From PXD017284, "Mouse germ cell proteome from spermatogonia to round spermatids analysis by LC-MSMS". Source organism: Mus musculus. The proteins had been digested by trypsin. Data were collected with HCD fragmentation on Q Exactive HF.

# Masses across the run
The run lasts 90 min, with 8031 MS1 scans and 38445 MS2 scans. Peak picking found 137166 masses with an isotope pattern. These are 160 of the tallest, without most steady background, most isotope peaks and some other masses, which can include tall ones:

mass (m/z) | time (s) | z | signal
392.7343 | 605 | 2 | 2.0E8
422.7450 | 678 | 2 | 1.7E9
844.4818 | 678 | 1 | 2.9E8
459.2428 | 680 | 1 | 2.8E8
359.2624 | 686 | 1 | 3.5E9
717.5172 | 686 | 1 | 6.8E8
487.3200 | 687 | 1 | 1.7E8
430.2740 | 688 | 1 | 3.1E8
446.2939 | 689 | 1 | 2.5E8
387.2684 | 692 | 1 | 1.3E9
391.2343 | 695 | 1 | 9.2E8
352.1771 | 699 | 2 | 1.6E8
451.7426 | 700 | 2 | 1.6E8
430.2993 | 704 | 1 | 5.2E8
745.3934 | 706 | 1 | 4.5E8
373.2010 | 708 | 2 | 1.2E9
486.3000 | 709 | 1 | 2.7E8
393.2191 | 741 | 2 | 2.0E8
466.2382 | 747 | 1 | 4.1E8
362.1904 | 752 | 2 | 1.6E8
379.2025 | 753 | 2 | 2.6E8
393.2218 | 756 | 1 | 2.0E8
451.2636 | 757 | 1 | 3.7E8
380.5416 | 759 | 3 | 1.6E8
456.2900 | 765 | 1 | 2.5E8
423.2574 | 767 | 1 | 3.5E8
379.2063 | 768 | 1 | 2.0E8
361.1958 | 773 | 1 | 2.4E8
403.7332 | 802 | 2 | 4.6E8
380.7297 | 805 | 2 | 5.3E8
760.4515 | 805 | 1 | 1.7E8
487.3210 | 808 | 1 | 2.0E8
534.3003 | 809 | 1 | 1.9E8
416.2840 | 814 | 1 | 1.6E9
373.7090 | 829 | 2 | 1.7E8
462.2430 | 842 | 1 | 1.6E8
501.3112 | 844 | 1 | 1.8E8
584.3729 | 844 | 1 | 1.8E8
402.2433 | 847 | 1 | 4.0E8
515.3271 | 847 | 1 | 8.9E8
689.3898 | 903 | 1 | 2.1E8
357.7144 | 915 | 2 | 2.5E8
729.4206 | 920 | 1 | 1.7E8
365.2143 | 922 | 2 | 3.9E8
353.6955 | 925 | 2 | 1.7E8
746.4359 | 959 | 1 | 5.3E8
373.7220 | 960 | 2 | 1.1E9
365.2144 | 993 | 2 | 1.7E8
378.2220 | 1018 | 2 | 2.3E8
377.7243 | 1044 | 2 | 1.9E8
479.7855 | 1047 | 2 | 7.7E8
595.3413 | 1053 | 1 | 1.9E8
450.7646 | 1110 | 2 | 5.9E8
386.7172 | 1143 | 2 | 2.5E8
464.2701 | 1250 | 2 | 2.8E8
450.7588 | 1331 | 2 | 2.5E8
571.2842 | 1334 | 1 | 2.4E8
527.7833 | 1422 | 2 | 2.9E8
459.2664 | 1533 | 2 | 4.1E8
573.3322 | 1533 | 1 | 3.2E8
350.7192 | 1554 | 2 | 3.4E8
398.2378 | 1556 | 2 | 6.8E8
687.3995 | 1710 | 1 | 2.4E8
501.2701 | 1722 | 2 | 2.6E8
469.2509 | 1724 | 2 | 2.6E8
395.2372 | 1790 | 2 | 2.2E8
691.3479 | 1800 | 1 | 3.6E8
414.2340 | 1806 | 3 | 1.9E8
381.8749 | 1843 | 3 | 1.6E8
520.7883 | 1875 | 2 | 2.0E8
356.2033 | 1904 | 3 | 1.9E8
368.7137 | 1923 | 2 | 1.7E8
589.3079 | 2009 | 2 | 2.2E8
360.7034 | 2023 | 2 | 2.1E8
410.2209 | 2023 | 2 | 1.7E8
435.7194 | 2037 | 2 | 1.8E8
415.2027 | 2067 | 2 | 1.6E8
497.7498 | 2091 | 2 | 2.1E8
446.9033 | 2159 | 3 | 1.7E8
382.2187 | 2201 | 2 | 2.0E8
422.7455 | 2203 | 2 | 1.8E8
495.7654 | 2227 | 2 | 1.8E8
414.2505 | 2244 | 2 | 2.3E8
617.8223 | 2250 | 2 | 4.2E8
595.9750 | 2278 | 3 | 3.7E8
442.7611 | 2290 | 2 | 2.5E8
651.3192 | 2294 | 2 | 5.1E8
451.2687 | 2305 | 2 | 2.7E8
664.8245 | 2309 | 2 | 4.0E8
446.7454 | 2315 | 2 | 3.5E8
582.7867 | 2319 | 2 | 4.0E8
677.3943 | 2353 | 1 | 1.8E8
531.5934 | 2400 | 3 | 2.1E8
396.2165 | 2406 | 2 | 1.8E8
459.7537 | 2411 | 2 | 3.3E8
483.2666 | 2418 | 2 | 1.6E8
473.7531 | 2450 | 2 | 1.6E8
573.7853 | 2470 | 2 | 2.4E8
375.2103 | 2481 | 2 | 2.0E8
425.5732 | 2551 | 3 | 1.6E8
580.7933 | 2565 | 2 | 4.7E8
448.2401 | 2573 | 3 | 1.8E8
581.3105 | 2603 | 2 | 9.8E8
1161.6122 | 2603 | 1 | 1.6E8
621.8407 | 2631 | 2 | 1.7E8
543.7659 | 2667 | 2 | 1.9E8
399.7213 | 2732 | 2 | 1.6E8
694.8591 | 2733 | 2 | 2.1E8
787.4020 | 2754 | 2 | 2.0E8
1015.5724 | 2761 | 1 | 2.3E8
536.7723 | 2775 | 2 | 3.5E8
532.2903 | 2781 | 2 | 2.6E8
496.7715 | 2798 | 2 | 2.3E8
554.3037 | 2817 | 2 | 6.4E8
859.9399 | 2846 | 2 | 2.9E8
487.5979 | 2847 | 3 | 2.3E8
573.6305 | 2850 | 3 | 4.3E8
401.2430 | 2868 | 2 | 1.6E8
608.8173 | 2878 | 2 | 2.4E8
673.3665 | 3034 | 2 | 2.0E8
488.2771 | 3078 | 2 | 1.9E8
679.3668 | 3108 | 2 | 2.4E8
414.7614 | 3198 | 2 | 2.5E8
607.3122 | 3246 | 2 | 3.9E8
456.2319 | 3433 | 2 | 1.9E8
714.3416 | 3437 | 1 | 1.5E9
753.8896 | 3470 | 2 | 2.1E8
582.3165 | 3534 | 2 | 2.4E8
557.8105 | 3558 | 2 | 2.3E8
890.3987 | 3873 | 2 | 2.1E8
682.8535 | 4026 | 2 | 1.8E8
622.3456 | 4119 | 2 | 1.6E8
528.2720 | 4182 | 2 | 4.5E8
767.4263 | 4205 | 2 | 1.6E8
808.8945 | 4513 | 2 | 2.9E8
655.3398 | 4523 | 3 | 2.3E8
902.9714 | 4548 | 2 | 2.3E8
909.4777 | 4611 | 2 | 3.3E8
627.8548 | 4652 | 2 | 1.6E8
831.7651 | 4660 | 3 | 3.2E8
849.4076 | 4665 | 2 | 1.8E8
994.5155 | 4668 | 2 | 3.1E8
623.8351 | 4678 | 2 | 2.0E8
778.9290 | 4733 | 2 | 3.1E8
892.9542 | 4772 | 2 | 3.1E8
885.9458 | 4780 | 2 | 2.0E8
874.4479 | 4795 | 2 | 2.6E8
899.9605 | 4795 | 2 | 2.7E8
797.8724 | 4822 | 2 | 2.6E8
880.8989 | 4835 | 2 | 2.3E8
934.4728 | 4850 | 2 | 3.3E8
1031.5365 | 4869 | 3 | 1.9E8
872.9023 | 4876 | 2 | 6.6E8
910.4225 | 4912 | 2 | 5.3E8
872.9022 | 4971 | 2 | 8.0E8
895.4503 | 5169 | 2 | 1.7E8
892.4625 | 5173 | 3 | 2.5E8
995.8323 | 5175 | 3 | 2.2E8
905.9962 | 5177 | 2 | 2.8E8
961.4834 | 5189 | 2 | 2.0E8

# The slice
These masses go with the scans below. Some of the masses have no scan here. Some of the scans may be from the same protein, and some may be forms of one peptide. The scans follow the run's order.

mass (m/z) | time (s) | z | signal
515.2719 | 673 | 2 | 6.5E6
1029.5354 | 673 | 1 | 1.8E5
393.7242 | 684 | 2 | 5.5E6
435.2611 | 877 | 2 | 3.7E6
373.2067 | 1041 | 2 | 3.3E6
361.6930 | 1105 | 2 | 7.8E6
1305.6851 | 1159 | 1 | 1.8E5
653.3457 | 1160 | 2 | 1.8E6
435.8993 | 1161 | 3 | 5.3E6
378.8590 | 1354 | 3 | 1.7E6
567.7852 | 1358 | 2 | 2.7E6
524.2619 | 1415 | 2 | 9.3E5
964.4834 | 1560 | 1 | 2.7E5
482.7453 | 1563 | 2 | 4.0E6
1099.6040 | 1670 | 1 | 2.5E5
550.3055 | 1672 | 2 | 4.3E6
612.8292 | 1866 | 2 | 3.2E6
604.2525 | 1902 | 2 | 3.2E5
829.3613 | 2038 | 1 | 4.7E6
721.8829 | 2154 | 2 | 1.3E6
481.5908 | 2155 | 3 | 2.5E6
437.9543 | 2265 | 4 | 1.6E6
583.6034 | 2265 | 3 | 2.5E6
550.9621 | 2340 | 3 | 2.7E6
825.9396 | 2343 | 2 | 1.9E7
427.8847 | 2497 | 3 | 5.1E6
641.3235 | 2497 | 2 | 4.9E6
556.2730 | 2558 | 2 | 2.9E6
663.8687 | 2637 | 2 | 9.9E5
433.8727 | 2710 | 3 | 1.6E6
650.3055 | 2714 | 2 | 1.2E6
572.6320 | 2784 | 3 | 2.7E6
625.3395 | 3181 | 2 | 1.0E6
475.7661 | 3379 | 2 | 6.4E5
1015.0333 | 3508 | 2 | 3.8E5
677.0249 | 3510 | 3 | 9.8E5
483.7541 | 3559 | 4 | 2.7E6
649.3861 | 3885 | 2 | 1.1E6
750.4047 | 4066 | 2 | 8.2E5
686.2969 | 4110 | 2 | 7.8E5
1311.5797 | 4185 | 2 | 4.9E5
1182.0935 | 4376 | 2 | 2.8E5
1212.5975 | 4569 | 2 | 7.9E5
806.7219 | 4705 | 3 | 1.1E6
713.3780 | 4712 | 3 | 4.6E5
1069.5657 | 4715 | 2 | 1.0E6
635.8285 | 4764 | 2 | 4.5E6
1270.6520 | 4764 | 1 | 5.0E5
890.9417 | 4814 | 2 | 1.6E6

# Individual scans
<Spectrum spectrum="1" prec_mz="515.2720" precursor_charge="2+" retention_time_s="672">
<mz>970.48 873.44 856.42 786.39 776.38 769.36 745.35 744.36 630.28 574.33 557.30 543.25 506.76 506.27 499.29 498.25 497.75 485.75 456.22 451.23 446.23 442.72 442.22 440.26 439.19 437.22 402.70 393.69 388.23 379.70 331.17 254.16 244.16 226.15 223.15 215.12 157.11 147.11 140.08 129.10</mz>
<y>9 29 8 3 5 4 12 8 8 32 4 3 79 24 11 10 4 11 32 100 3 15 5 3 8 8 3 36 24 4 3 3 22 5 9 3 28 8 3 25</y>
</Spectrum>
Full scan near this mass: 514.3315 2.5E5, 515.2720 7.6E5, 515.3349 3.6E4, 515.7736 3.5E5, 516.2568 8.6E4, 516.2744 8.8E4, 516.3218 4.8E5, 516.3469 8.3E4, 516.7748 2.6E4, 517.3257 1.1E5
Matched peaks:
ion	m/z
y(1)	147.11
y(2)	244.16
y(5)	574.33
y(7)	776.38
y(8)	873.44
y(8)++	437.22
b(2)	254.16
b(4)	456.22
b(5)	543.25
b(6)	630.28
b(7)	786.39
b(7)++	393.69
b(8)++	442.22
y(1)-H2O	129.10
y(2)-H2O	226.15
y(5)-NH3	557.30
y(7)-H2O++	379.70
y(8)-NH3	856.42
b(4)-NH3	439.19
b(7)-NH3	769.36
precursor-H2O++	506.27
precursor-NH3++	506.76
internal SSR	331.17
Peptide call: RPSDSSRPK, 99%

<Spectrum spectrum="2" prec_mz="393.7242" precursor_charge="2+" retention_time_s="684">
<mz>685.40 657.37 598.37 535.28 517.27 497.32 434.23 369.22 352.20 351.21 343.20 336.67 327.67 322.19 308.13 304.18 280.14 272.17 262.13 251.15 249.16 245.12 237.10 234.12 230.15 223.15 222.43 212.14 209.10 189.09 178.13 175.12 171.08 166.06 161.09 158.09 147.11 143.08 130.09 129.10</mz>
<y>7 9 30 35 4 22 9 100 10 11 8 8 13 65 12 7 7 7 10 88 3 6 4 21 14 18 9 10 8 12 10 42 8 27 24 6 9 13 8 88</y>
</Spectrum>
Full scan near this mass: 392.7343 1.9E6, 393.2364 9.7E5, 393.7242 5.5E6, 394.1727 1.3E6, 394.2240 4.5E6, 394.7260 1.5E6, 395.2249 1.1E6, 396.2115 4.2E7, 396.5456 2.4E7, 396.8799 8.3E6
Matched peaks:
ion	m/z
y(1)	175.12
y(2)	272.17
y(3)	369.22
y(4)	497.32
y(4)++	249.16
y(5)	598.37
y(6)	685.40
y(6)++	343.20
b(2)	189.09
y(1)-NH3	158.09
y(3)-H2O	351.21
y(3)-NH3	352.20
b(2)-H2O	171.08
a(2)	161.09
Peptide call: TSTKPPR, 99%

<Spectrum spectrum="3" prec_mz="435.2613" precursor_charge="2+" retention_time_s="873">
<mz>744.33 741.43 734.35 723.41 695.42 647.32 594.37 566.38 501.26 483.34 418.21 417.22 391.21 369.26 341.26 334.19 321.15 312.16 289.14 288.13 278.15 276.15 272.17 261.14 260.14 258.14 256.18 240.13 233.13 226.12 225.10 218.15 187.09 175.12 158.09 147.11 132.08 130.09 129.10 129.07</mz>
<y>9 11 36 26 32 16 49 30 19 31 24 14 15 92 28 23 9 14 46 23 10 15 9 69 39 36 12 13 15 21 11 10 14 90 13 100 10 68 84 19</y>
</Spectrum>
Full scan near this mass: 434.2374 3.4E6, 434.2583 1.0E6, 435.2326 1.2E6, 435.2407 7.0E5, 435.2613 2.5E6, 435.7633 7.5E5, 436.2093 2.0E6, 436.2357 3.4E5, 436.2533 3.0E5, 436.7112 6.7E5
Matched peaks:
ion	m/z
y(1)	147.11
y(2)	276.15
y(4)	501.26
b(2)	256.18
b(3)	369.26
b(5)	594.37
b(6)	723.41
y(1)-H2O	129.10
y(1)-NH3	130.09
y(2)-H2O	258.14
a(3)	341.26
a(5)	566.38
a(6)	695.42
Peptide call: RVLPQEK, 98%

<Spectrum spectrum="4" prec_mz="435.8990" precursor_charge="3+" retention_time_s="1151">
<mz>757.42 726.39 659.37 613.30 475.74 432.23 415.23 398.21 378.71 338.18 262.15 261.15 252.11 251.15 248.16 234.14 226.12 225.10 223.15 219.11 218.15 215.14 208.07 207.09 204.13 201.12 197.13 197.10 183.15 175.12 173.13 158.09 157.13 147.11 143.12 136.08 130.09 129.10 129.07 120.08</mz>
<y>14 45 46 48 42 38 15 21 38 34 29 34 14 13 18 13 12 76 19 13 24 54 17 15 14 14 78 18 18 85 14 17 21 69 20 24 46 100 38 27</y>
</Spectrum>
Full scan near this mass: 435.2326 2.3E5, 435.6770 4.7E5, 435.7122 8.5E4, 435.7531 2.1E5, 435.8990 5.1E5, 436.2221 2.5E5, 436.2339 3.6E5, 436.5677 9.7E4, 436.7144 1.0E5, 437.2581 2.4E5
Matched peaks:
ion	m/z
y(1)	147.11
y(2)	204.13
y(3)	261.15
y(4)	398.21
y(6)	613.30
y(7)	726.39
y(8)++	432.23
y(9)++	475.74
y(1)-H2O	129.10
y(1)-NH3	130.09
a(2)	215.14
internal HGG	252.11
internal ISH	338.18
Peptide call: EIISHISQHGGK, 99%

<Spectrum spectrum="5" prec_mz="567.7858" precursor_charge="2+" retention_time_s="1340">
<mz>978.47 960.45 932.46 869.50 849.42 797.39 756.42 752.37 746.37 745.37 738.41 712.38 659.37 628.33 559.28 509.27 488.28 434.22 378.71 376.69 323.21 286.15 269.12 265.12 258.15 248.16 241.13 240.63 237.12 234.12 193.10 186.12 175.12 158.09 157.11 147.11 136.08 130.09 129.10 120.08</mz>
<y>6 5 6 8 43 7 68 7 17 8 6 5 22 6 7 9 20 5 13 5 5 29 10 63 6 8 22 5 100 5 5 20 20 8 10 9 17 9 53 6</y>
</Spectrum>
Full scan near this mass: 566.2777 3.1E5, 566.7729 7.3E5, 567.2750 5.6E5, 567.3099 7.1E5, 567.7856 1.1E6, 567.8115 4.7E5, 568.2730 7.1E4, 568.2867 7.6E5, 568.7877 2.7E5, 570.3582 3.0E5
Matched peaks:
ion	m/z
y(1)	175.12
y(6)	752.37
y(6)++	376.69
y(7)	849.42
y(8)	978.47
b(2)	286.15
b(4)++	240.63
b(7)	797.39
b(8)	960.45
y(1)-H2O	157.11
y(1)-NH3	158.09
b(2)-NH3	269.12
a(2)	258.15
a(8)	932.46
precursor-NH3++	559.28
Imm-Y	136.08
Peptide call: REPPPYGYR, 99%

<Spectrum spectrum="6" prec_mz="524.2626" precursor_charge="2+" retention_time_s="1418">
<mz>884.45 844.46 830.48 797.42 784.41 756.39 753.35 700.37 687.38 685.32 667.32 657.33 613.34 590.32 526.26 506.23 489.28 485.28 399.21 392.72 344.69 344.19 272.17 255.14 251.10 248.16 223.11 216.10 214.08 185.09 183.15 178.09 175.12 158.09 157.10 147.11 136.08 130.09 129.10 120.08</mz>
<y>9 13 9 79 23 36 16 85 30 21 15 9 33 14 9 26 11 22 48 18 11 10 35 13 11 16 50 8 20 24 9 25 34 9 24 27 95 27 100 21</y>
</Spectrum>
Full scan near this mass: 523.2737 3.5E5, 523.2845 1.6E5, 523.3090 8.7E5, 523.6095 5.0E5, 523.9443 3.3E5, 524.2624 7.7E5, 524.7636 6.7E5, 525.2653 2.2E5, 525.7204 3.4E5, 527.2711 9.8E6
Matched peaks:
ion	m/z
y(1)	175.12
y(2)	272.17
y(4)	485.28
y(5)	613.34
y(6)	700.37
y(7)	797.42
y(7)++	399.21
y(8)	884.45
b(2)	251.10
y(1)-NH3	158.09
y(2)-NH3	255.14
a(2)	223.11
internal SP-CO	157.10
internal SP	185.09
internal SQ	216.10
internal PSQNV	526.26
Imm-Y	136.08
Peptide call: YSPSQNVPR, 99%

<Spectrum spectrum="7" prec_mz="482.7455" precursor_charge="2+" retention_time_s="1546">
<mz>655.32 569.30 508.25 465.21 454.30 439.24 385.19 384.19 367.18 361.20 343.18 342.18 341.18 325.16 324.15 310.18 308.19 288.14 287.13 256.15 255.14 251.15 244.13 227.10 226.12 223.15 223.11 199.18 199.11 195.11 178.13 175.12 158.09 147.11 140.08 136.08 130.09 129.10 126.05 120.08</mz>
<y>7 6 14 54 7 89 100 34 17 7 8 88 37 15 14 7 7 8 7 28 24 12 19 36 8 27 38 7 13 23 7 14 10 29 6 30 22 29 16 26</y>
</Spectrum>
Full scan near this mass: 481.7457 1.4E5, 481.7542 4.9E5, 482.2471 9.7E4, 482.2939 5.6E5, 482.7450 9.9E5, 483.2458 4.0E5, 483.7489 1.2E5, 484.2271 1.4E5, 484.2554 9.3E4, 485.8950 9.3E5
Matched peaks:
ion	m/z
y(1)	147.11
y(2)	310.18
b(2)	251.15
b(4)	508.25
b(5)	655.32
y(1)-H2O	129.10
y(1)-NH3	130.09
y(3)-H2O	439.24
b(3)-H2O	361.20
a(2)	223.15
Imm-F	120.08
Imm-Y	136.08
Peptide call: HIQEFYK, 99%

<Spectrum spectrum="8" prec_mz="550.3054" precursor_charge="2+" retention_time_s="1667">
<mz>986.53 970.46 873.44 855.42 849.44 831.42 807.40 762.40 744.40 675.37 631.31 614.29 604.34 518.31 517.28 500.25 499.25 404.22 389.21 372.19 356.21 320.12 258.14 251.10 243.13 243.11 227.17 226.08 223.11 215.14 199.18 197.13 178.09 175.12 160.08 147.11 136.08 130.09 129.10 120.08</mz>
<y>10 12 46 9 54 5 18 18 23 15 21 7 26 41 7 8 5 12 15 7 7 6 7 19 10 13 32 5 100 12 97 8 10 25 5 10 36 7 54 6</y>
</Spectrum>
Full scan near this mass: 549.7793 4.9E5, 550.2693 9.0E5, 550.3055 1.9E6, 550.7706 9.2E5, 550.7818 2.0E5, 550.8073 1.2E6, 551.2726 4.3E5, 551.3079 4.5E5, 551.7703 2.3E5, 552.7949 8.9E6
Matched peaks:
ion	m/z
y(1)	147.11
y(3)	389.21
y(4)	517.28
y(5)	631.31
y(6)	744.40
y(7)	873.44
y(8)	986.53
b(2)	227.17
b(3)	356.21
y(1)-H2O	129.10
y(1)-NH3	130.09
y(2)-NH3	258.14
y(3)-NH3	372.19
y(4)-NH3	500.25
y(5)-NH3	614.29
y(7)-H2O	855.42
a(2)	199.18
Peptide call: IIEINQNQK, 99%

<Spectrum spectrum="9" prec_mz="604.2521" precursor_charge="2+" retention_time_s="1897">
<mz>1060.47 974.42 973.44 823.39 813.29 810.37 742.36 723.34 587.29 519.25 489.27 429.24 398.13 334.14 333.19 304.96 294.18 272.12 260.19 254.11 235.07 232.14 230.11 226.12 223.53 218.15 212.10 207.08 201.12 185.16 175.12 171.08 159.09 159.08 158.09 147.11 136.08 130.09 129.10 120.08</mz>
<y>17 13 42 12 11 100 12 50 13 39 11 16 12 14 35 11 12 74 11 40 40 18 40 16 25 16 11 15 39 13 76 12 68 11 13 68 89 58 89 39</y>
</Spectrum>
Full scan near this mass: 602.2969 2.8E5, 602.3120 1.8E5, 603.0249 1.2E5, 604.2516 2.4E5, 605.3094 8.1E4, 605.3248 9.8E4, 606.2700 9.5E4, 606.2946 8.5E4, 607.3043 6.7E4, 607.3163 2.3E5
Matched peaks:
ion	m/z
y(1)	175.12
y(2)	232.14
y(5)	519.25
y(7)	723.34
y(8)	810.37
y(9)	973.44
y(10)	1060.47
b(2)	235.07
b(3)	398.13
y(1)-NH3	158.09
b(2)-CH4SO	171.08
b(3)-CH4SO	334.14
a(2)	207.08
internal SA	159.08
Imm-F	120.08
Imm-Y	136.08
Peptide call: M[Oxidation]SYSGFSAEGR, 99%

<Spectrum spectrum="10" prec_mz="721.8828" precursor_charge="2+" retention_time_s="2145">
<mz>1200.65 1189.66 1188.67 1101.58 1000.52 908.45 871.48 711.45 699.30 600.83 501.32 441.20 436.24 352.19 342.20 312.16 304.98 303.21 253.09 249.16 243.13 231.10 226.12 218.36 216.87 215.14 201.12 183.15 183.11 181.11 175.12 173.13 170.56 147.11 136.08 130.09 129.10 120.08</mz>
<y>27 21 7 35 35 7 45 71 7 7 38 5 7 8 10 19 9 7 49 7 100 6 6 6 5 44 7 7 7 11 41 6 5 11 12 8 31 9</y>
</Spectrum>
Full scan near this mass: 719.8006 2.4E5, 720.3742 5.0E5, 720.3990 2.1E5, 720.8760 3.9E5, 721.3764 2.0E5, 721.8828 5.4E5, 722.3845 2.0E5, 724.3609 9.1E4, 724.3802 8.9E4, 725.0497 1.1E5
Matched peaks:
ion	m/z
y(1)	175.12
y(2)	303.21
y(4)	501.32
y(6)	711.45
y(7)	871.48
y(7)++	436.24
y(8)	1000.52
y(9)	1101.58
y(10)	1200.65
y(10)++	600.83
b(2)	243.13
b(3)	342.20
a(2)	215.14
internal VT-CO	173.13
internal VT-H2O	183.11
internal VT	201.12
internal TE	231.10
Peptide call: IEVTEC[Carbamidomethyl]PIPTKR, 99%

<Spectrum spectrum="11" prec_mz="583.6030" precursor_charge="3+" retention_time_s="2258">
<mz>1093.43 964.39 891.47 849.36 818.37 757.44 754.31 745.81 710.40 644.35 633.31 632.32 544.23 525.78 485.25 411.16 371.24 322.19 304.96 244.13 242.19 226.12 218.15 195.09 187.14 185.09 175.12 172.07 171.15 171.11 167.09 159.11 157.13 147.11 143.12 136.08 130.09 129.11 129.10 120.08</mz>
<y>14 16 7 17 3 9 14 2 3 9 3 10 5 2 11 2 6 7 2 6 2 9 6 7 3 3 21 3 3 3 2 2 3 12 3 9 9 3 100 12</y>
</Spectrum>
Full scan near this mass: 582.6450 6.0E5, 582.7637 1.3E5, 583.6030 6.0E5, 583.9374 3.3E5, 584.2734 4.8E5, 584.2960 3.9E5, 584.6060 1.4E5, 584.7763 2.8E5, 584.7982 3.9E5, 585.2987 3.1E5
Matched peaks:
ion	m/z
y(1)	175.12
y(2)	322.19
y(3)	485.25
y(4)	632.32
y(6)	849.36
y(7)	964.39
y(8)	1093.43
y(12)++	754.31
y(13)++	818.37
b(2)	242.19
Imm-F	120.08
Imm-R	129.11
Imm-Y	136.08
Peptide call: IKGNDKEDGC[Carbamidomethyl]FYFR, 99%

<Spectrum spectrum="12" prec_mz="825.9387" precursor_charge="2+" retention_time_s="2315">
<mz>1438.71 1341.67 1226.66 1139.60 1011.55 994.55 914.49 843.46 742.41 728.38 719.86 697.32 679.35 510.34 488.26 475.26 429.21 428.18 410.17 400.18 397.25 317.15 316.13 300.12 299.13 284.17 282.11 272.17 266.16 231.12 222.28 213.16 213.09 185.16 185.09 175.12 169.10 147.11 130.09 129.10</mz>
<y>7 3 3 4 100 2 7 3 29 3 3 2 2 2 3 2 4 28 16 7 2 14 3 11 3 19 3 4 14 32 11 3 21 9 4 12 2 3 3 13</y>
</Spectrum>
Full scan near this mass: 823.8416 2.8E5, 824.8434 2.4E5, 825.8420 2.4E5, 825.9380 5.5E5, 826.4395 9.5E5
Matched peaks:
ion	m/z
y(1)	175.12
y(4)	475.26
y(7)	742.41
y(8)	843.46
y(9)	914.49
y(10)	1011.55
y(11)	1139.60
y(12)	1226.66
y(13)	1341.67
y(14)	1438.71
y(14)++	719.86
b(2)	213.16
a(2)	185.16
internal PA	169.10
internal PD-CO	185.09
internal PD	213.09
internal PDS-H2O	282.11
internal PDS	300.12
internal PDSQ	428.18
Peptide call: LVPDSQPATPAVSNVR, 99%

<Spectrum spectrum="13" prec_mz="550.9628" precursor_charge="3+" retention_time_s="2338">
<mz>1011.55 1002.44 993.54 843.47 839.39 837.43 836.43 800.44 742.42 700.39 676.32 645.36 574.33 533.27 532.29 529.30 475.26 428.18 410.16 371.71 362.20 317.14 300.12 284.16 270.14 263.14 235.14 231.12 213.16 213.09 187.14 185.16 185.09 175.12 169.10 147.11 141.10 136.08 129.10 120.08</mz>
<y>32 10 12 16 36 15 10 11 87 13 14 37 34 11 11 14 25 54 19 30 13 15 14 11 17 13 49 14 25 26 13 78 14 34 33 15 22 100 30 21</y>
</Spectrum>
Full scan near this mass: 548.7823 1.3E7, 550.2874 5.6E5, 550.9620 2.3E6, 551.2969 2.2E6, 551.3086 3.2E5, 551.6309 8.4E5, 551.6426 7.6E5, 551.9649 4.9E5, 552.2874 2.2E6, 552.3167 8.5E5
Same neutral mass as scan 12, in a different charge state and at about the same time. Shared peaks include that scan's b(2), y(1), y(4), y(7), y(8) and y(10).
Matched peaks:
ion	m/z
y(1)	175.12
y(4)	475.26
y(5)	574.33
y(6)	645.36
y(7)	742.42
y(7)++	371.71
y(8)	843.47
y(10)	1011.55
b(2)	213.16
y(10)-H2O	993.54
a(2)	185.16
internal PAT	270.14
internal PDS	300.12
internal PDSQ	428.18
Peptide call: LVPDSQPATPAVSNVR, 99%

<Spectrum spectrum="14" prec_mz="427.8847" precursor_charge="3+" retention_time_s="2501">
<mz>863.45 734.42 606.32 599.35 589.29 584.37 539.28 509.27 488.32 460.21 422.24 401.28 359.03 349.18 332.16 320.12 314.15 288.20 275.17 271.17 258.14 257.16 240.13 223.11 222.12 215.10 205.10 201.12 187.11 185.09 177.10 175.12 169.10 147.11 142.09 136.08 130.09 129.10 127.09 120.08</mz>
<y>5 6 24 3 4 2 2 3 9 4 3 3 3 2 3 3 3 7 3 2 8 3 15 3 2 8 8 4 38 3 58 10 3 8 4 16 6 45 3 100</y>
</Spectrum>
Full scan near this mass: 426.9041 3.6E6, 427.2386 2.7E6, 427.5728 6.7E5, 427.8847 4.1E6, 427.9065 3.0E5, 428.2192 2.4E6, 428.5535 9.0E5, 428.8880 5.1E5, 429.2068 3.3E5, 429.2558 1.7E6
Matched peaks:
ion	m/z
y(1)	147.11
y(2)	275.17
y(3)	422.24
y(4)	509.27
y(5)	606.32
y(6)	734.42
y(7)	863.45
y(9)++	539.28
b(2)	205.10
b(3)	320.12
y(1)-H2O	129.10
y(1)-NH3	130.09
y(2)-H2O	257.16
y(2)-NH3	258.14
y(5)-NH3	589.29
a(2)	177.10
internal PS	185.09
internal DV-CO	187.11
internal DV	215.10
internal PSF-H2O	314.15
internal PSF	332.16
Imm-F	120.08
Peptide call: GFDVEKPSFQK, 99%

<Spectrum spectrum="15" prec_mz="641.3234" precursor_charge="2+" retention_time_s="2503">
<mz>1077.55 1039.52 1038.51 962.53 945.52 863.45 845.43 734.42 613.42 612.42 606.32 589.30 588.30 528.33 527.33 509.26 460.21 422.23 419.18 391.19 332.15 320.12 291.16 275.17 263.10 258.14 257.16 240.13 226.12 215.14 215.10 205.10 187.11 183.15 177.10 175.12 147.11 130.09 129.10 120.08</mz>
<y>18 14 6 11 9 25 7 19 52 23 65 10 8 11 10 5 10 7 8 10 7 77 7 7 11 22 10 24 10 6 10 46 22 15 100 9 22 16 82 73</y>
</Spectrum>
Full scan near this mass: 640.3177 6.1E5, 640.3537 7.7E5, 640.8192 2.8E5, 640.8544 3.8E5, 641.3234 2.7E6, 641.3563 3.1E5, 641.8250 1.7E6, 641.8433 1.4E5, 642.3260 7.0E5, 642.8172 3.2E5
The same neutral mass as scan 14, at another charge and at about the same time. The peaks in common include that scan's b(3), y(1), y(2), y(3), y(4), y(5), y(6) and y(7).
Matched peaks:
ion	m/z
y(1)	147.11
y(2)	275.17
y(3)	422.23
y(4)	509.26
y(5)	606.32
y(6)	734.42
y(7)	863.45
y(8)	962.53
y(9)	1077.55
b(2)	205.10
b(3)	320.12
b(4)	419.18
y(1)-H2O	129.10
y(1)-NH3	130.09
y(2)-H2O	257.16
y(2)-NH3	258.14
y(5)-H2O	588.30
y(5)-NH3	589.30
y(7)-H2O	845.43
y(8)-NH3	945.52
a(2)	177.10
a(4)	391.19
internal DV-CO	187.11
internal DV	215.10
internal FD	263.10
Imm-F	120.08
Peptide call: GFDVEKPSFQK, 99%

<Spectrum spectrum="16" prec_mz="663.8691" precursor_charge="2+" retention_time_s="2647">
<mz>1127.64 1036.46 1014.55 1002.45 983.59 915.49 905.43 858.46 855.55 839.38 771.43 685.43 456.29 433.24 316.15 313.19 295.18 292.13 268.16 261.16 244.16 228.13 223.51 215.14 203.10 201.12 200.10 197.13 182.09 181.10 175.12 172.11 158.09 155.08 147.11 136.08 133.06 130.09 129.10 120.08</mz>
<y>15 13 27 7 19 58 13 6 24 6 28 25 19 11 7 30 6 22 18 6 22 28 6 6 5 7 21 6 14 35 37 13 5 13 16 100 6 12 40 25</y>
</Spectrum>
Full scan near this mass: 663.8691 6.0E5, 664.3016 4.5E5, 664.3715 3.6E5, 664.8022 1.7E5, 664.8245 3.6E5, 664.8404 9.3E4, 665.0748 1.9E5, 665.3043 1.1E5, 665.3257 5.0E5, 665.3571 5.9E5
Matched peaks:
ion	m/z
y(1)	175.12
y(7)	771.43
y(8)	858.46
y(9)	915.49
y(10)	1014.55
y(11)	1127.64
b(2)	200.10
b(3)	313.19
y(1)-NH3	158.09
b(2)-H2O	182.09
b(3)-H2O	295.18
a(2)	172.11
Peptide call: QALVGSPATVVER, 99%

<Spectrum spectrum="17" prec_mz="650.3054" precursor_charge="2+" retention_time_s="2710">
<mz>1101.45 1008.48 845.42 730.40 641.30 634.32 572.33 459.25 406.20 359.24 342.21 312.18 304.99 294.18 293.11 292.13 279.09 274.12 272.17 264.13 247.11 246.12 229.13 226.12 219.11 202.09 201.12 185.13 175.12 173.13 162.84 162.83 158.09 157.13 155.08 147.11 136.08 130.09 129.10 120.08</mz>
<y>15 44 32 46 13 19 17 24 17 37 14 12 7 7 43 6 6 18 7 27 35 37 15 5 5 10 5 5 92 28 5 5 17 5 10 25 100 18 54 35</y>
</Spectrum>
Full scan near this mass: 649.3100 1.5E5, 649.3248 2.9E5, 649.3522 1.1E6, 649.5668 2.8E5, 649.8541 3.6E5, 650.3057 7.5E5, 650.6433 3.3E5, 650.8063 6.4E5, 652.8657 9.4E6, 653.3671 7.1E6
Matched peaks:
ion	m/z
y(1)	175.12
y(2)	312.18
y(3)	459.25
y(4)	572.33
y(6)	730.40
y(7)	845.42
y(8)	1008.48
b(2)	292.13
y(1)-NH3	158.09
b(2)-H2O	274.12
a(2)	264.13
precursor-H2O++	641.30
internal YD	279.09
Imm-F	120.08
Imm-Y	136.08
Peptide call: QYYDGTIFHR, 99%

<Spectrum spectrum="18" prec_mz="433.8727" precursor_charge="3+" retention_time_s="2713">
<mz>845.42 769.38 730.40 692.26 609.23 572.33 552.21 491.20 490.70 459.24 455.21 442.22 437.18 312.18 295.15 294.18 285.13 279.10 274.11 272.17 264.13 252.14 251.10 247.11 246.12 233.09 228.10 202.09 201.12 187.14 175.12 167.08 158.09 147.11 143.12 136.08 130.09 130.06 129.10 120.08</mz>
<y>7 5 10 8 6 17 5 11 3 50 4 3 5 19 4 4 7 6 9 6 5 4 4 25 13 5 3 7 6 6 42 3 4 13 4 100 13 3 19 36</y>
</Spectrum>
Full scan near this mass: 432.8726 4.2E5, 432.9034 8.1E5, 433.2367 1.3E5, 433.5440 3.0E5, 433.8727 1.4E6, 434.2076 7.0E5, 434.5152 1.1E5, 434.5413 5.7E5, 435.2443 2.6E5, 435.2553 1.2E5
Same neutral mass as scan 17, at another charge and at about the same time. Recurring here: that scan's y(1), y(2), y(3), y(4), y(6) and y(7).
Matched peaks:
ion	m/z
y(1)	175.12
y(2)	312.18
y(3)	459.24
y(4)	572.33
y(6)	730.40
y(7)	845.42
y(1)-NH3	158.09
y(2)-NH3	295.15
y(3)-NH3	442.22
b(2)-H2O	274.11
b(3)-H2O	437.18
b(4)-H2O	552.21
b(5)-H2O	609.23
a(2)	264.13
internal YD-CO	251.10
internal YD	279.10
internal FH	285.13
Imm-F	120.08
Imm-Y	136.08
Peptide call: QYYDGTIFHR, 99%

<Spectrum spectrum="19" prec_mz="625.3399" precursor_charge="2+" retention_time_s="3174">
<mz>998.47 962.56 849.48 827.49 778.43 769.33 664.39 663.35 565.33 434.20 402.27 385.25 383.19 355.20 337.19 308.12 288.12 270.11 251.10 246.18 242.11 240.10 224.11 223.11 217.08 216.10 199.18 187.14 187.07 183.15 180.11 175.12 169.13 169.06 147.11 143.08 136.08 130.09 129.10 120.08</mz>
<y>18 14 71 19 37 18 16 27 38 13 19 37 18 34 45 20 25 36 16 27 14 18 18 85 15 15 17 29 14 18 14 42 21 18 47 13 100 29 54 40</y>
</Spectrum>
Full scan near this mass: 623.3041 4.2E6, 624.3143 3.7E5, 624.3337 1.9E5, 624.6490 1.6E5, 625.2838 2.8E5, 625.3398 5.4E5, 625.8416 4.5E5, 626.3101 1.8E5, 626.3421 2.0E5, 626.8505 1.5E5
Matched peaks:
ion	m/z
y(1)	147.11
y(2)	246.18
y(4)	402.27
y(5)	565.33
y(8)	849.48
y(9)	962.56
b(2)	187.07
b(3)	288.12
y(1)-H2O	129.10
y(1)-NH3	130.09
b(2)-H2O	169.06
b(3)-H2O	270.11
b(4)-H2O	383.19
internal NVYG	434.20
Imm-Y	136.08
Peptide call: EGTIANVYGVVK, 99%

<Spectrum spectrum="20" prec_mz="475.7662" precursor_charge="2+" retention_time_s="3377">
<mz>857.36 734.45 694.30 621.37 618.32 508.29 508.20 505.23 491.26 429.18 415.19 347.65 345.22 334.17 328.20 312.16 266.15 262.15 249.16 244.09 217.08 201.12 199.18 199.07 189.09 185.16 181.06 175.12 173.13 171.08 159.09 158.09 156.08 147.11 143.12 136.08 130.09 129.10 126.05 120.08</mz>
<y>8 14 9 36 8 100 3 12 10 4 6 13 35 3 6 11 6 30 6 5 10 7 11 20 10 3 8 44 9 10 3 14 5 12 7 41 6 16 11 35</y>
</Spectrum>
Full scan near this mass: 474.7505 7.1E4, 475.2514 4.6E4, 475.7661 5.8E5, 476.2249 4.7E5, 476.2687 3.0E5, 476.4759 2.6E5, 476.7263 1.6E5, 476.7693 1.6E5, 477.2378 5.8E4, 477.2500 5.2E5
Matched peaks:
ion	m/z
y(1)	175.12
y(3)	345.22
y(4)	508.29
y(5)	621.37
y(6)	734.45
b(2)	217.08
y(1)-NH3	158.09
y(3)-NH3	328.20
y(4)-NH3	491.26
b(2)-H2O	199.07
b(3)-H2O	312.16
a(2)	189.09
internal SL-CO	173.13
internal SL	201.12
internal IYG	334.17
Imm-Y	136.08
Peptide call: ESLIYGLR, 99%

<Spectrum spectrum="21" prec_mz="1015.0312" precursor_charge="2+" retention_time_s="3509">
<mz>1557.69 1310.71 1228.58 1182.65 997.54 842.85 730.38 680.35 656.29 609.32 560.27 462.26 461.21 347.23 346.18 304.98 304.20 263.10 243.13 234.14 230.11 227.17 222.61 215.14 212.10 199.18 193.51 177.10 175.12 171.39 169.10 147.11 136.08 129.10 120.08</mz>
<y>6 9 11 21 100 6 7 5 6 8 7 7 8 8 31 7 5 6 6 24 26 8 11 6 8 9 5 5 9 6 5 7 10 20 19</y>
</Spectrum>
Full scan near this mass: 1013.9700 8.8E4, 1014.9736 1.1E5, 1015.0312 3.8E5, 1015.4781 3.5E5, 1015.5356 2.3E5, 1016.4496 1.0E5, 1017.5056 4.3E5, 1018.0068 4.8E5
Matched peaks:
ion	m/z
y(1)	175.12
y(3)	346.18
y(4)	461.21
y(5)	560.27
y(7)	730.38
y(10)	997.54
y(12)	1182.65
y(13)	1310.71
b(2)	227.17
a(2)	199.18
internal PA	169.10
internal TQ-H2O	212.10
internal TQ	230.11
internal FD	263.10
Imm-F	120.08
Peptide call: LLFDETQGKPAVAVVDNGR, 99%

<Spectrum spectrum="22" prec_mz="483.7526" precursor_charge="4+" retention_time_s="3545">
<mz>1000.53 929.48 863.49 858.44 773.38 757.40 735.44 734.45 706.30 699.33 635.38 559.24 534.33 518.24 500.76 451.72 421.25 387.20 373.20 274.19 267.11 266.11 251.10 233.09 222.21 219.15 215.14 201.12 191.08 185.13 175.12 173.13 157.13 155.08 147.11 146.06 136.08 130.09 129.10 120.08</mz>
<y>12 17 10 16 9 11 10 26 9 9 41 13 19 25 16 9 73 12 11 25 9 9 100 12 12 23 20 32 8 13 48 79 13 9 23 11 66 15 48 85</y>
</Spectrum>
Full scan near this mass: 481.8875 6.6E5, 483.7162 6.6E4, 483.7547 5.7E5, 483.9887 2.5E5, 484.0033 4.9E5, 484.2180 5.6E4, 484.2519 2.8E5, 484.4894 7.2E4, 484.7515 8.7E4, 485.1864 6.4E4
Matched peaks:
ion	m/z
y(1)	147.11
y(3)	373.20
y(6)	757.40
y(7)	858.44
y(8)	929.48
y(9)	1000.53
y(9)++	500.76
b(6)	706.30
y(1)-H2O	129.10
y(1)-NH3	130.09
b(3)-H2O	387.20
b(5)-H2O	559.24
Imm-F	120.08
Peptide call: EFKGDEILAATMRPPEK, 90%

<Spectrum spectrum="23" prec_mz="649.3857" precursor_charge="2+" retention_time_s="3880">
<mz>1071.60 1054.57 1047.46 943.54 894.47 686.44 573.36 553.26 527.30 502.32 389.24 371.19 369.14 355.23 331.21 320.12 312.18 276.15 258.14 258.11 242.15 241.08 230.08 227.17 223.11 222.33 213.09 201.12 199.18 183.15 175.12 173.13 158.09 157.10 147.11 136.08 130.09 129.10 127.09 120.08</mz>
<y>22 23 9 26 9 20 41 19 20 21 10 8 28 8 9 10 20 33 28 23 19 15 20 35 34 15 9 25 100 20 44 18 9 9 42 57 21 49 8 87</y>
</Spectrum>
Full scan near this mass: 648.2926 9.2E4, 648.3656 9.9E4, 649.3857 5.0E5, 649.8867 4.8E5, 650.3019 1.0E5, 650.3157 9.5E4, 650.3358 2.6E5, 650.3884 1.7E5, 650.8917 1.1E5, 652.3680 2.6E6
Matched peaks:
ion	m/z
y(1)	147.11
y(2)	276.15
y(3)	389.24
y(4)	502.32
y(5)	573.36
y(6)	686.44
y(8)	943.54
y(9)	1071.60
b(2)	227.17
b(3)	355.23
y(1)-H2O	129.10
y(1)-NH3	130.09
y(2)-H2O	258.14
y(9)-NH3	1054.57
y(9)-H2O++	527.30
a(2)	199.18
internal LQ	242.15
internal QE	258.11
internal LQE	371.19
Peptide call: LLQEQIALIEK, 99%

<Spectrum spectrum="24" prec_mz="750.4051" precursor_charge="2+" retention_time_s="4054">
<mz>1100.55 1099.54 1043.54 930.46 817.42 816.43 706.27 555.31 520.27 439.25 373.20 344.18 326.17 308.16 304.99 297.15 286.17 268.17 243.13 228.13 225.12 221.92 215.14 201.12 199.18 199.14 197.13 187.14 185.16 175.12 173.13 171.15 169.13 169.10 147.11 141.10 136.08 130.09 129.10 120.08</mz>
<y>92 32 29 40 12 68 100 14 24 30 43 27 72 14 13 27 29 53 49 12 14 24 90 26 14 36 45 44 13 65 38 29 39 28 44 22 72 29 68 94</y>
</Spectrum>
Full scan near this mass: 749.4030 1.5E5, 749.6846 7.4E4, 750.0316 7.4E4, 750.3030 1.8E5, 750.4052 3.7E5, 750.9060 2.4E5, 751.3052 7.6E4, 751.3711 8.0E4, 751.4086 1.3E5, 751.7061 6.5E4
Matched peaks:
ion	m/z
y(1)	147.11
y(3)	373.20
y(4)	520.27
y(7)	816.43
y(8)	930.46
y(9)	1043.54
b(2)	243.13
b(3)	344.18
y(1)-H2O	129.10
y(1)-NH3	130.09
b(2)-H2O	225.12
b(3)-H2O	326.17
b(4)-H2O	439.25
a(2)	215.14
internal PA-CO	141.10
internal PA	169.10
internal IN	228.13
internal PAQ	297.15
Imm-F	120.08
Peptide call: EITIINPAQFPEK, 99%

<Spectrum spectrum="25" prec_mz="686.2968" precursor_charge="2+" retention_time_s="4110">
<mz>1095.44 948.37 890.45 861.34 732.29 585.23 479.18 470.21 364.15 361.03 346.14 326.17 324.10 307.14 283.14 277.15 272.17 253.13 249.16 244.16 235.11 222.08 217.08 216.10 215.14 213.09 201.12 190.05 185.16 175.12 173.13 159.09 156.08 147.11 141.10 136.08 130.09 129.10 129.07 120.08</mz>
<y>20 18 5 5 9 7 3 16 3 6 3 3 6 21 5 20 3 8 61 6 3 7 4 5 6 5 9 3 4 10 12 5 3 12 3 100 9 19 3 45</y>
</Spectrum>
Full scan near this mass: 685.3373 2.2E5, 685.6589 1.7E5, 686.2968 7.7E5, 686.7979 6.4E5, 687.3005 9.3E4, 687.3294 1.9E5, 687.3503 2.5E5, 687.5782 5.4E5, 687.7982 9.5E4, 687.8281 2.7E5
Matched peaks:
ion	m/z
y(1)	147.11
y(2)	307.14
y(3)	470.21
y(4)	585.23
y(6)	861.34
y(7)	948.37
y(8)	1095.44
b(2)	277.15
y(1)-H2O	129.10
y(1)-NH3	130.09
a(2)	249.16
internal SE	217.08
internal FS	235.11
internal YC[Carbamidomethyl]	324.10
internal FSE-H2O	346.14
internal FSE	364.15
internal SEFD	479.18
Imm-F	120.08
Imm-Y	136.08
Peptide call: LYFSEFDYC[Carbamidomethyl]K, 99%

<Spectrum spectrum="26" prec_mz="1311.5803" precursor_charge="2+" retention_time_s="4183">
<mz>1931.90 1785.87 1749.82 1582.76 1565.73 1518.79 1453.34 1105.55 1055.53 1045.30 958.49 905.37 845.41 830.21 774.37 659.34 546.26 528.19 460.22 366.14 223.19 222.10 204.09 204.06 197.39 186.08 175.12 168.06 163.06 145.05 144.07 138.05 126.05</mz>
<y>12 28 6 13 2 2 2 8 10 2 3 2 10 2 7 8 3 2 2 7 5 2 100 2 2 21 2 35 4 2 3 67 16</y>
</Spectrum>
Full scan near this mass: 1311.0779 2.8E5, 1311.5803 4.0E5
Matched peaks:
ion	m/z
y(1)	175.12
y(4)	546.26
y(5)	659.34
y(6)	774.37
y(7)	845.41
y(8)	958.49
y(9)	1105.55
b(4)-H2O	460.22
HexNAc fragment oxonium	138.05
HexNAc fragment oxonium	144.07
HexNAc-2H2O oxonium	168.06
HexNAc-H2O oxonium	186.08
HexNAc oxonium	204.09
HexHexNAc oxonium	366.14
Hex2HexNAc oxonium	528.19
Y1	1785.87
Y1+Fuc	1931.90
Peptide call: N[Glycan:HexNAc2Hex3Fuc1]YSIFLADINQER with an M+1 precursor, 90%

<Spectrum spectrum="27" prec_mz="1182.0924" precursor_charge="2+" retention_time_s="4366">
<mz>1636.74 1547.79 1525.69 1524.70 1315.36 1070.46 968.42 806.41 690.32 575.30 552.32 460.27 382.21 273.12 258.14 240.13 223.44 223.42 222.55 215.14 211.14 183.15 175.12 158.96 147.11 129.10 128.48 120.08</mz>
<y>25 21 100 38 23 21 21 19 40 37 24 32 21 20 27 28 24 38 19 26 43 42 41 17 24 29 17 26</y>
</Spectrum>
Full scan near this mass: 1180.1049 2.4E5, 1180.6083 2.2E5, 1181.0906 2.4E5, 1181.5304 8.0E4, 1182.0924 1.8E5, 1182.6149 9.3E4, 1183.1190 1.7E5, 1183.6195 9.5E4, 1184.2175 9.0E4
Matched peaks: none made
Peptide call: not identified

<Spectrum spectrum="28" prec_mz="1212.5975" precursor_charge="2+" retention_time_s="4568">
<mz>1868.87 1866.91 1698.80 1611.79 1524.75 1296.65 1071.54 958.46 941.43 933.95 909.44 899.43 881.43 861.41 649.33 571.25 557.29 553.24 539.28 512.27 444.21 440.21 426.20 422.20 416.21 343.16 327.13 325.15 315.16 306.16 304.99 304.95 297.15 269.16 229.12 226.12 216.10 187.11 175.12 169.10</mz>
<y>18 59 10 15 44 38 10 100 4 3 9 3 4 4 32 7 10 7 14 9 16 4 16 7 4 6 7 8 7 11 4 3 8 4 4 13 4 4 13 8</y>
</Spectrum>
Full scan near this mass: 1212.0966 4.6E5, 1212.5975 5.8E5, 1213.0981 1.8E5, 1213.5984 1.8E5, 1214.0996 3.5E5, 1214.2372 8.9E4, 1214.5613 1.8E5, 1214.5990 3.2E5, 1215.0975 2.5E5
Matched peaks:
ion	m/z
y(1)	175.12
y(2)	306.16
y(5)	649.33
y(7)	861.41
y(8)	958.46
y(9)	1071.54
y(11)	1296.65
y(13)	1524.75
y(14)	1611.79
y(15)	1698.80
y(17)	1866.91
y(17)++	933.95
b(3)	216.10
b(4)	315.16
b(5)	444.21
b(6)	557.29
b(10)	899.43
y(8)-NH3	941.43
b(4)-H2O	297.15
b(5)-H2O	426.20
b(6)-H2O	539.28
b(10)-H2O	881.43
a(5)	416.21
internal PA	169.10
internal SV	187.11
internal PQ	226.12
internal VE	229.12
internal PASS	343.16
internal PASSP	440.21
internal PASSPM	571.25
Peptide call: AGSVELPASSPMPQLPPDTLEMR with an M+1 precursor, 99%

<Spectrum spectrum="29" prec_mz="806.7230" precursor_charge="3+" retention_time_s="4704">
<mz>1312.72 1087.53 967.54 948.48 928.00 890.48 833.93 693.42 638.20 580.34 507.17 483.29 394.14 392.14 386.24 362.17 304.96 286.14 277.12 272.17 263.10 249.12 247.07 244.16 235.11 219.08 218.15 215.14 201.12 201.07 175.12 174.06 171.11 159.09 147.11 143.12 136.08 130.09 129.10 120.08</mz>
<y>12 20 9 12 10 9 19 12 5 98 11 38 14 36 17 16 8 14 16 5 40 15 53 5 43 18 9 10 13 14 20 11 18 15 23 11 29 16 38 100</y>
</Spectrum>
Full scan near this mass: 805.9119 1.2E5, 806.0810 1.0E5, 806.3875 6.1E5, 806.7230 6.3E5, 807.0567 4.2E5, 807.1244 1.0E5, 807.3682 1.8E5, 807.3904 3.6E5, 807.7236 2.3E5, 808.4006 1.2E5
Matched peaks:
ion	m/z
y(1)	147.11
y(2)	218.15
y(4)	386.24
y(5)	483.29
y(6)	580.34
y(7)	693.42
y(9)	967.54
y(15)++	833.93
y(16)++	890.48
b(2)	247.07
b(3)	394.14
b(5)	638.20
y(1)-H2O	129.10
y(1)-NH3	130.09
y(2)-NH3	201.12
a(2)	219.08
internal LG-CO	143.12
internal LG	171.11
internal DF-CO	235.11
internal FE-CO	249.12
internal DF	263.10
internal FE	277.12
internal DLG	286.14
internal DFE	392.14
internal DFED	507.17
Imm-F	120.08
Imm-W	159.09
Peptide call: MDFEDLGLVDWEHHLPPPAAK with an M+1 precursor, 99%

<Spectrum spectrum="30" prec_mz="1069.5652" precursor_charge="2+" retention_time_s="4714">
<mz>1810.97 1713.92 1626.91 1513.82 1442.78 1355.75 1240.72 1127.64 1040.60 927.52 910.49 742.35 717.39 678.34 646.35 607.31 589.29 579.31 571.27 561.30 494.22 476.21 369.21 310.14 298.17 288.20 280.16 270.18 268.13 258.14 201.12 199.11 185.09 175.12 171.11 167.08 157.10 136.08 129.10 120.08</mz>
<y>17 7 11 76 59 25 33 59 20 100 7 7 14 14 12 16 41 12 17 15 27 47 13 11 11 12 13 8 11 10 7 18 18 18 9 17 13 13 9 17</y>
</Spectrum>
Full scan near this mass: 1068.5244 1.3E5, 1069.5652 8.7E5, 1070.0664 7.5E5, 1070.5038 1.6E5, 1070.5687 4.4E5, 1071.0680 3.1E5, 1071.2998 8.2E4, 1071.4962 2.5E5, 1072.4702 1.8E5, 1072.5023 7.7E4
Matched peaks:
ion	m/z
y(1)	175.12
y(2)	288.20
y(5)	646.35
y(6)	717.39
y(8)	927.52
y(9)	1040.60
y(10)	1127.64
y(11)	1240.72
y(12)	1355.75
y(13)	1442.78
y(14)	1513.82
y(15)	1626.91
y(16)	1713.92
y(17)	1810.97
y(8)-NH3	910.49
b(3)-H2O	310.14
b(5)-H2O	494.22
b(6)-H2O	607.31
b(7)-H2O	678.34
a(2)	199.11
internal PS-CO	157.10
internal PS-H2O	167.08
internal PS	185.09
internal SI	201.12
internal PSI-H2O	280.16
internal PSI	298.17
internal PSIA	369.21
internal PSIASD	571.27
Peptide call: EPTPSIASDISLPIATQELR, 99%

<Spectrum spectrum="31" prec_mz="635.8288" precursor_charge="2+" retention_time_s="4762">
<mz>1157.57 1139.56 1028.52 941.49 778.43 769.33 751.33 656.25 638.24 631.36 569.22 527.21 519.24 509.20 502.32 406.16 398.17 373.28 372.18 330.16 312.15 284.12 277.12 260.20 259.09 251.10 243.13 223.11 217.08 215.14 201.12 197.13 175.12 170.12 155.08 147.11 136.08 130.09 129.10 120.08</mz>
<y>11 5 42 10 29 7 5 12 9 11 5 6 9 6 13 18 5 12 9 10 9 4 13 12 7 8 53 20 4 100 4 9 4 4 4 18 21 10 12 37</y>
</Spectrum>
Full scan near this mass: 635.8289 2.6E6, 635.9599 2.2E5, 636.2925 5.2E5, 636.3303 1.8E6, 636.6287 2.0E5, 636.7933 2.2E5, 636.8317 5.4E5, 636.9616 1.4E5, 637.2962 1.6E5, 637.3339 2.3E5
Matched peaks:
ion	m/z
y(1)	147.11
y(2)	260.20
y(3)	373.28
y(4)	502.32
y(5)	631.36
y(6)	778.43
y(7)	941.49
y(8)	1028.52
y(9)	1157.57
b(2)	243.13
b(3)	330.16
b(6)	769.33
y(1)-H2O	129.10
y(1)-NH3	130.09
y(9)-H2O	1139.56
b(3)-H2O	312.15
b(6)-H2O	751.33
a(2)	215.14
internal ES	217.08
internal SY-CO	223.11
internal SY	251.10
internal EE	259.09
internal FE	277.12
internal EEL	372.18
internal SYF	398.17
internal FEE	406.16
internal FEEL	519.24
internal ESYF	527.21
internal YFEE	569.22
Imm-F	120.08
Imm-Y	136.08
Peptide call: LESYFEELLK, 99%

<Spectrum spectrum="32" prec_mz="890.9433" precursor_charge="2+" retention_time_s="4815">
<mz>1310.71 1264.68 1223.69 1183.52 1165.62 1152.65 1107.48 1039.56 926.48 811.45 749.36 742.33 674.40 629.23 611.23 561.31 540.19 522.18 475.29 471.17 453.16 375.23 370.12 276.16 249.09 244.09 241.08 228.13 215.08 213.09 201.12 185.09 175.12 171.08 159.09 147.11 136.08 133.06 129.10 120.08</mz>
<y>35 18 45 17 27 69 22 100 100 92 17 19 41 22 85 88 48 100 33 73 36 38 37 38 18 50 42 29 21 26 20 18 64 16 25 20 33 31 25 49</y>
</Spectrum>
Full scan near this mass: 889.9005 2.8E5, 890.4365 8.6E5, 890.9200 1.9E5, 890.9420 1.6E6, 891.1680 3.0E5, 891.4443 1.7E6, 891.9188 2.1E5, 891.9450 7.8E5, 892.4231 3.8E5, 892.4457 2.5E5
Matched peaks:
ion	m/z
y(1)	175.12
y(2)	276.16
y(3)	375.23
y(4)	561.31
y(5)	674.40
y(6)	811.45
y(7)	926.48
y(8)	1039.56
y(9)	1152.65
y(10)	1223.69
y(11)	1310.71
b(2)	241.08
b(3)	370.12
b(4)	471.17
b(7)	742.33
b(10)	1107.48
b(4)-H2O	453.16
b(5)-H2O	540.19
b(6)-H2O	611.23
a(2)	213.09
internal VT	201.12
Imm-W	159.09
Peptide call: [Gln->pyro-Glu]-QEETSALLDHIWVTR, 99%

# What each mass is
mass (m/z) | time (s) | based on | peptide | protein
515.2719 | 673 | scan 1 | RPSDSSRPK | Snw1
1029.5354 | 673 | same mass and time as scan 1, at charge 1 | RPSDSSRPK | Snw1
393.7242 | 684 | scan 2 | TSTKPPR | Zmym1
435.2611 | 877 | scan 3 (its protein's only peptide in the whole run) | RVLPQEK | Tdp1 (rests on one peptide)
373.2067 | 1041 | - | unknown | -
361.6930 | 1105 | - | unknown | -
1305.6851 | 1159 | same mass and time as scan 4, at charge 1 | EIISHISQHGGK | Smchd1
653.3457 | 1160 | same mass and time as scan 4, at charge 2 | EIISHISQHGGK | Smchd1
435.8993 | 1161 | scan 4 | EIISHISQHGGK | Smchd1
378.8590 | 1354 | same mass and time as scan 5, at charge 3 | REPPPYGYR | Snw1
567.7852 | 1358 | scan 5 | REPPPYGYR | Snw1
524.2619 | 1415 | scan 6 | YSPSQNVPR | Trim24
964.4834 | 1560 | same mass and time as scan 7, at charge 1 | HIQEFYK | Zmym1
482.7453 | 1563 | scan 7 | HIQEFYK | Zmym1
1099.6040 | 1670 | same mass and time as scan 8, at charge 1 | IIEINQNQK | Trim24
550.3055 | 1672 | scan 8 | IIEINQNQK | Trim24
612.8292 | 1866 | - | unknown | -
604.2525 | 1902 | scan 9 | M[Oxidation]SYSGFSAEGR | Abraxas2
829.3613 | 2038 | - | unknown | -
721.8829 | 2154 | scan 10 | IEVTEC[Carbamidomethyl]PIPTKR | Smchd1
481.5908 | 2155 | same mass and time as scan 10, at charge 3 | IEVTEC[Carbamidomethyl]PIPTKR | Smchd1
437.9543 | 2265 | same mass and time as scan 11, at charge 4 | IKGNDKEDGC[Carbamidomethyl]FYFR | Smchd1
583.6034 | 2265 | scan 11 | IKGNDKEDGC[Carbamidomethyl]FYFR | Smchd1
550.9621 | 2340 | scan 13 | LVPDSQPATPAVSNVR | Smchd1
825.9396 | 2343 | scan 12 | LVPDSQPATPAVSNVR | Smchd1
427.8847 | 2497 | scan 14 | GFDVEKPSFQK | Zmym1
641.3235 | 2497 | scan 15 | GFDVEKPSFQK | Zmym1
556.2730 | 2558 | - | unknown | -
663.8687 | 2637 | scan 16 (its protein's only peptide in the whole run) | QALVGSPATVVER | Nutm1 (rests on one peptide)
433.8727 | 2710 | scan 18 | QYYDGTIFHR | Ppil2
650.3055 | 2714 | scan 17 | QYYDGTIFHR | Ppil2
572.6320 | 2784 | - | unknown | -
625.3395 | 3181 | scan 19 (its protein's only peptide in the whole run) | EGTIANVYGVVK | Pot1 (rests on one peptide)
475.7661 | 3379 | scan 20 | ESLIYGLR | Lrrcc1
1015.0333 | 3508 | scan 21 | LLFDETQGKPAVAVVDNGR | Smchd1
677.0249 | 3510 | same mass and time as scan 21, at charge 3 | LLFDETQGKPAVAVVDNGR | Smchd1
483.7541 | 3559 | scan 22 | EFKGDEILAATMRPPEK | Ppil2
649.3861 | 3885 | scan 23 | LLQEQIALIEK | Lrrcc1
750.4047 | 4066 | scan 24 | EITIINPAQFPEK | Guf1
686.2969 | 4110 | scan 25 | LYFSEFDYC[Carbamidomethyl]K | Zmym1
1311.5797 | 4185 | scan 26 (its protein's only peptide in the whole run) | N[Glycan:HexNAc2Hex3Fuc1]YSIFLADINQER with an M+1 precursor | Ppt1 (rests on one peptide)
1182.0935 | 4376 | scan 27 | unknown | -
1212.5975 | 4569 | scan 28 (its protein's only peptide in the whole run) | AGSVELPASSPMPQLPPDTLEMR with an M+1 precursor | Rpp25l (rests on one peptide)
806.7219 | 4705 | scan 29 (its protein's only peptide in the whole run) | MDFEDLGLVDWEHHLPPPAAK with an M+1 precursor | Rnf181 (rests on one peptide)
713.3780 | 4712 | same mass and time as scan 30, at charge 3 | EPTPSIASDISLPIATQELR | Esyt2
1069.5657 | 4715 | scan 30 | EPTPSIASDISLPIATQELR | Esyt2
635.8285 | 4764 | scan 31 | LESYFEELLK | Trim24
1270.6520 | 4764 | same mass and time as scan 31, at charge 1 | LESYFEELLK | Trim24
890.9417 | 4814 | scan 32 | [Gln->pyro-Glu]-QEETSALLDHIWVTR | Ppfibp2

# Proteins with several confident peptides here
- Scans 1 and 5: 2 peptides of SNW domain-containing protein 1 (Snw1, Q9CSN1). These scans cover residues 39-47 and 516-524 of its 536 residues.
- Scans 2, 7, 14, 15 and 25: 4 peptides of Zinc finger, MYM domain containing 1 (Zmym1, Q3TJB1). These scans cover residues 121-127, 768-778, 822-831 and 853-859 of its 983 residues.
- Scans 4, 10, 11, 12, 13 and 21: 5 peptides of Structural maintenance of chromosomes flexible hinge domain-containing protein 1 (Smchd1, Q6P5D8). These scans cover residues 169-187, 760-771, 1437-1450, 1492-1507 and 1978-1989 of its 2007 residues.
- Scans 6, 8 and 31: 3 peptides of Transcription intermediary factor 1-alpha (Trim24, Q64127). These scans cover residues 295-303, 540-548 and 994-1003 of its 1051 residues.
- Scans 17, 18 and 22: 2 peptides of RING-type E3 ubiquitin-protein ligase PPIL2 (Ppil2, Q9D787). These scans cover residues 214-230 and 314-323 of its 521 residues.
- Scans 20 and 23: 2 peptides of Leucine-rich repeat and coiled-coil domain-containing protein 1 (Lrrcc1, Q69ZB0). These scans cover residues 750-757 and 836-846 of its 1026 residues.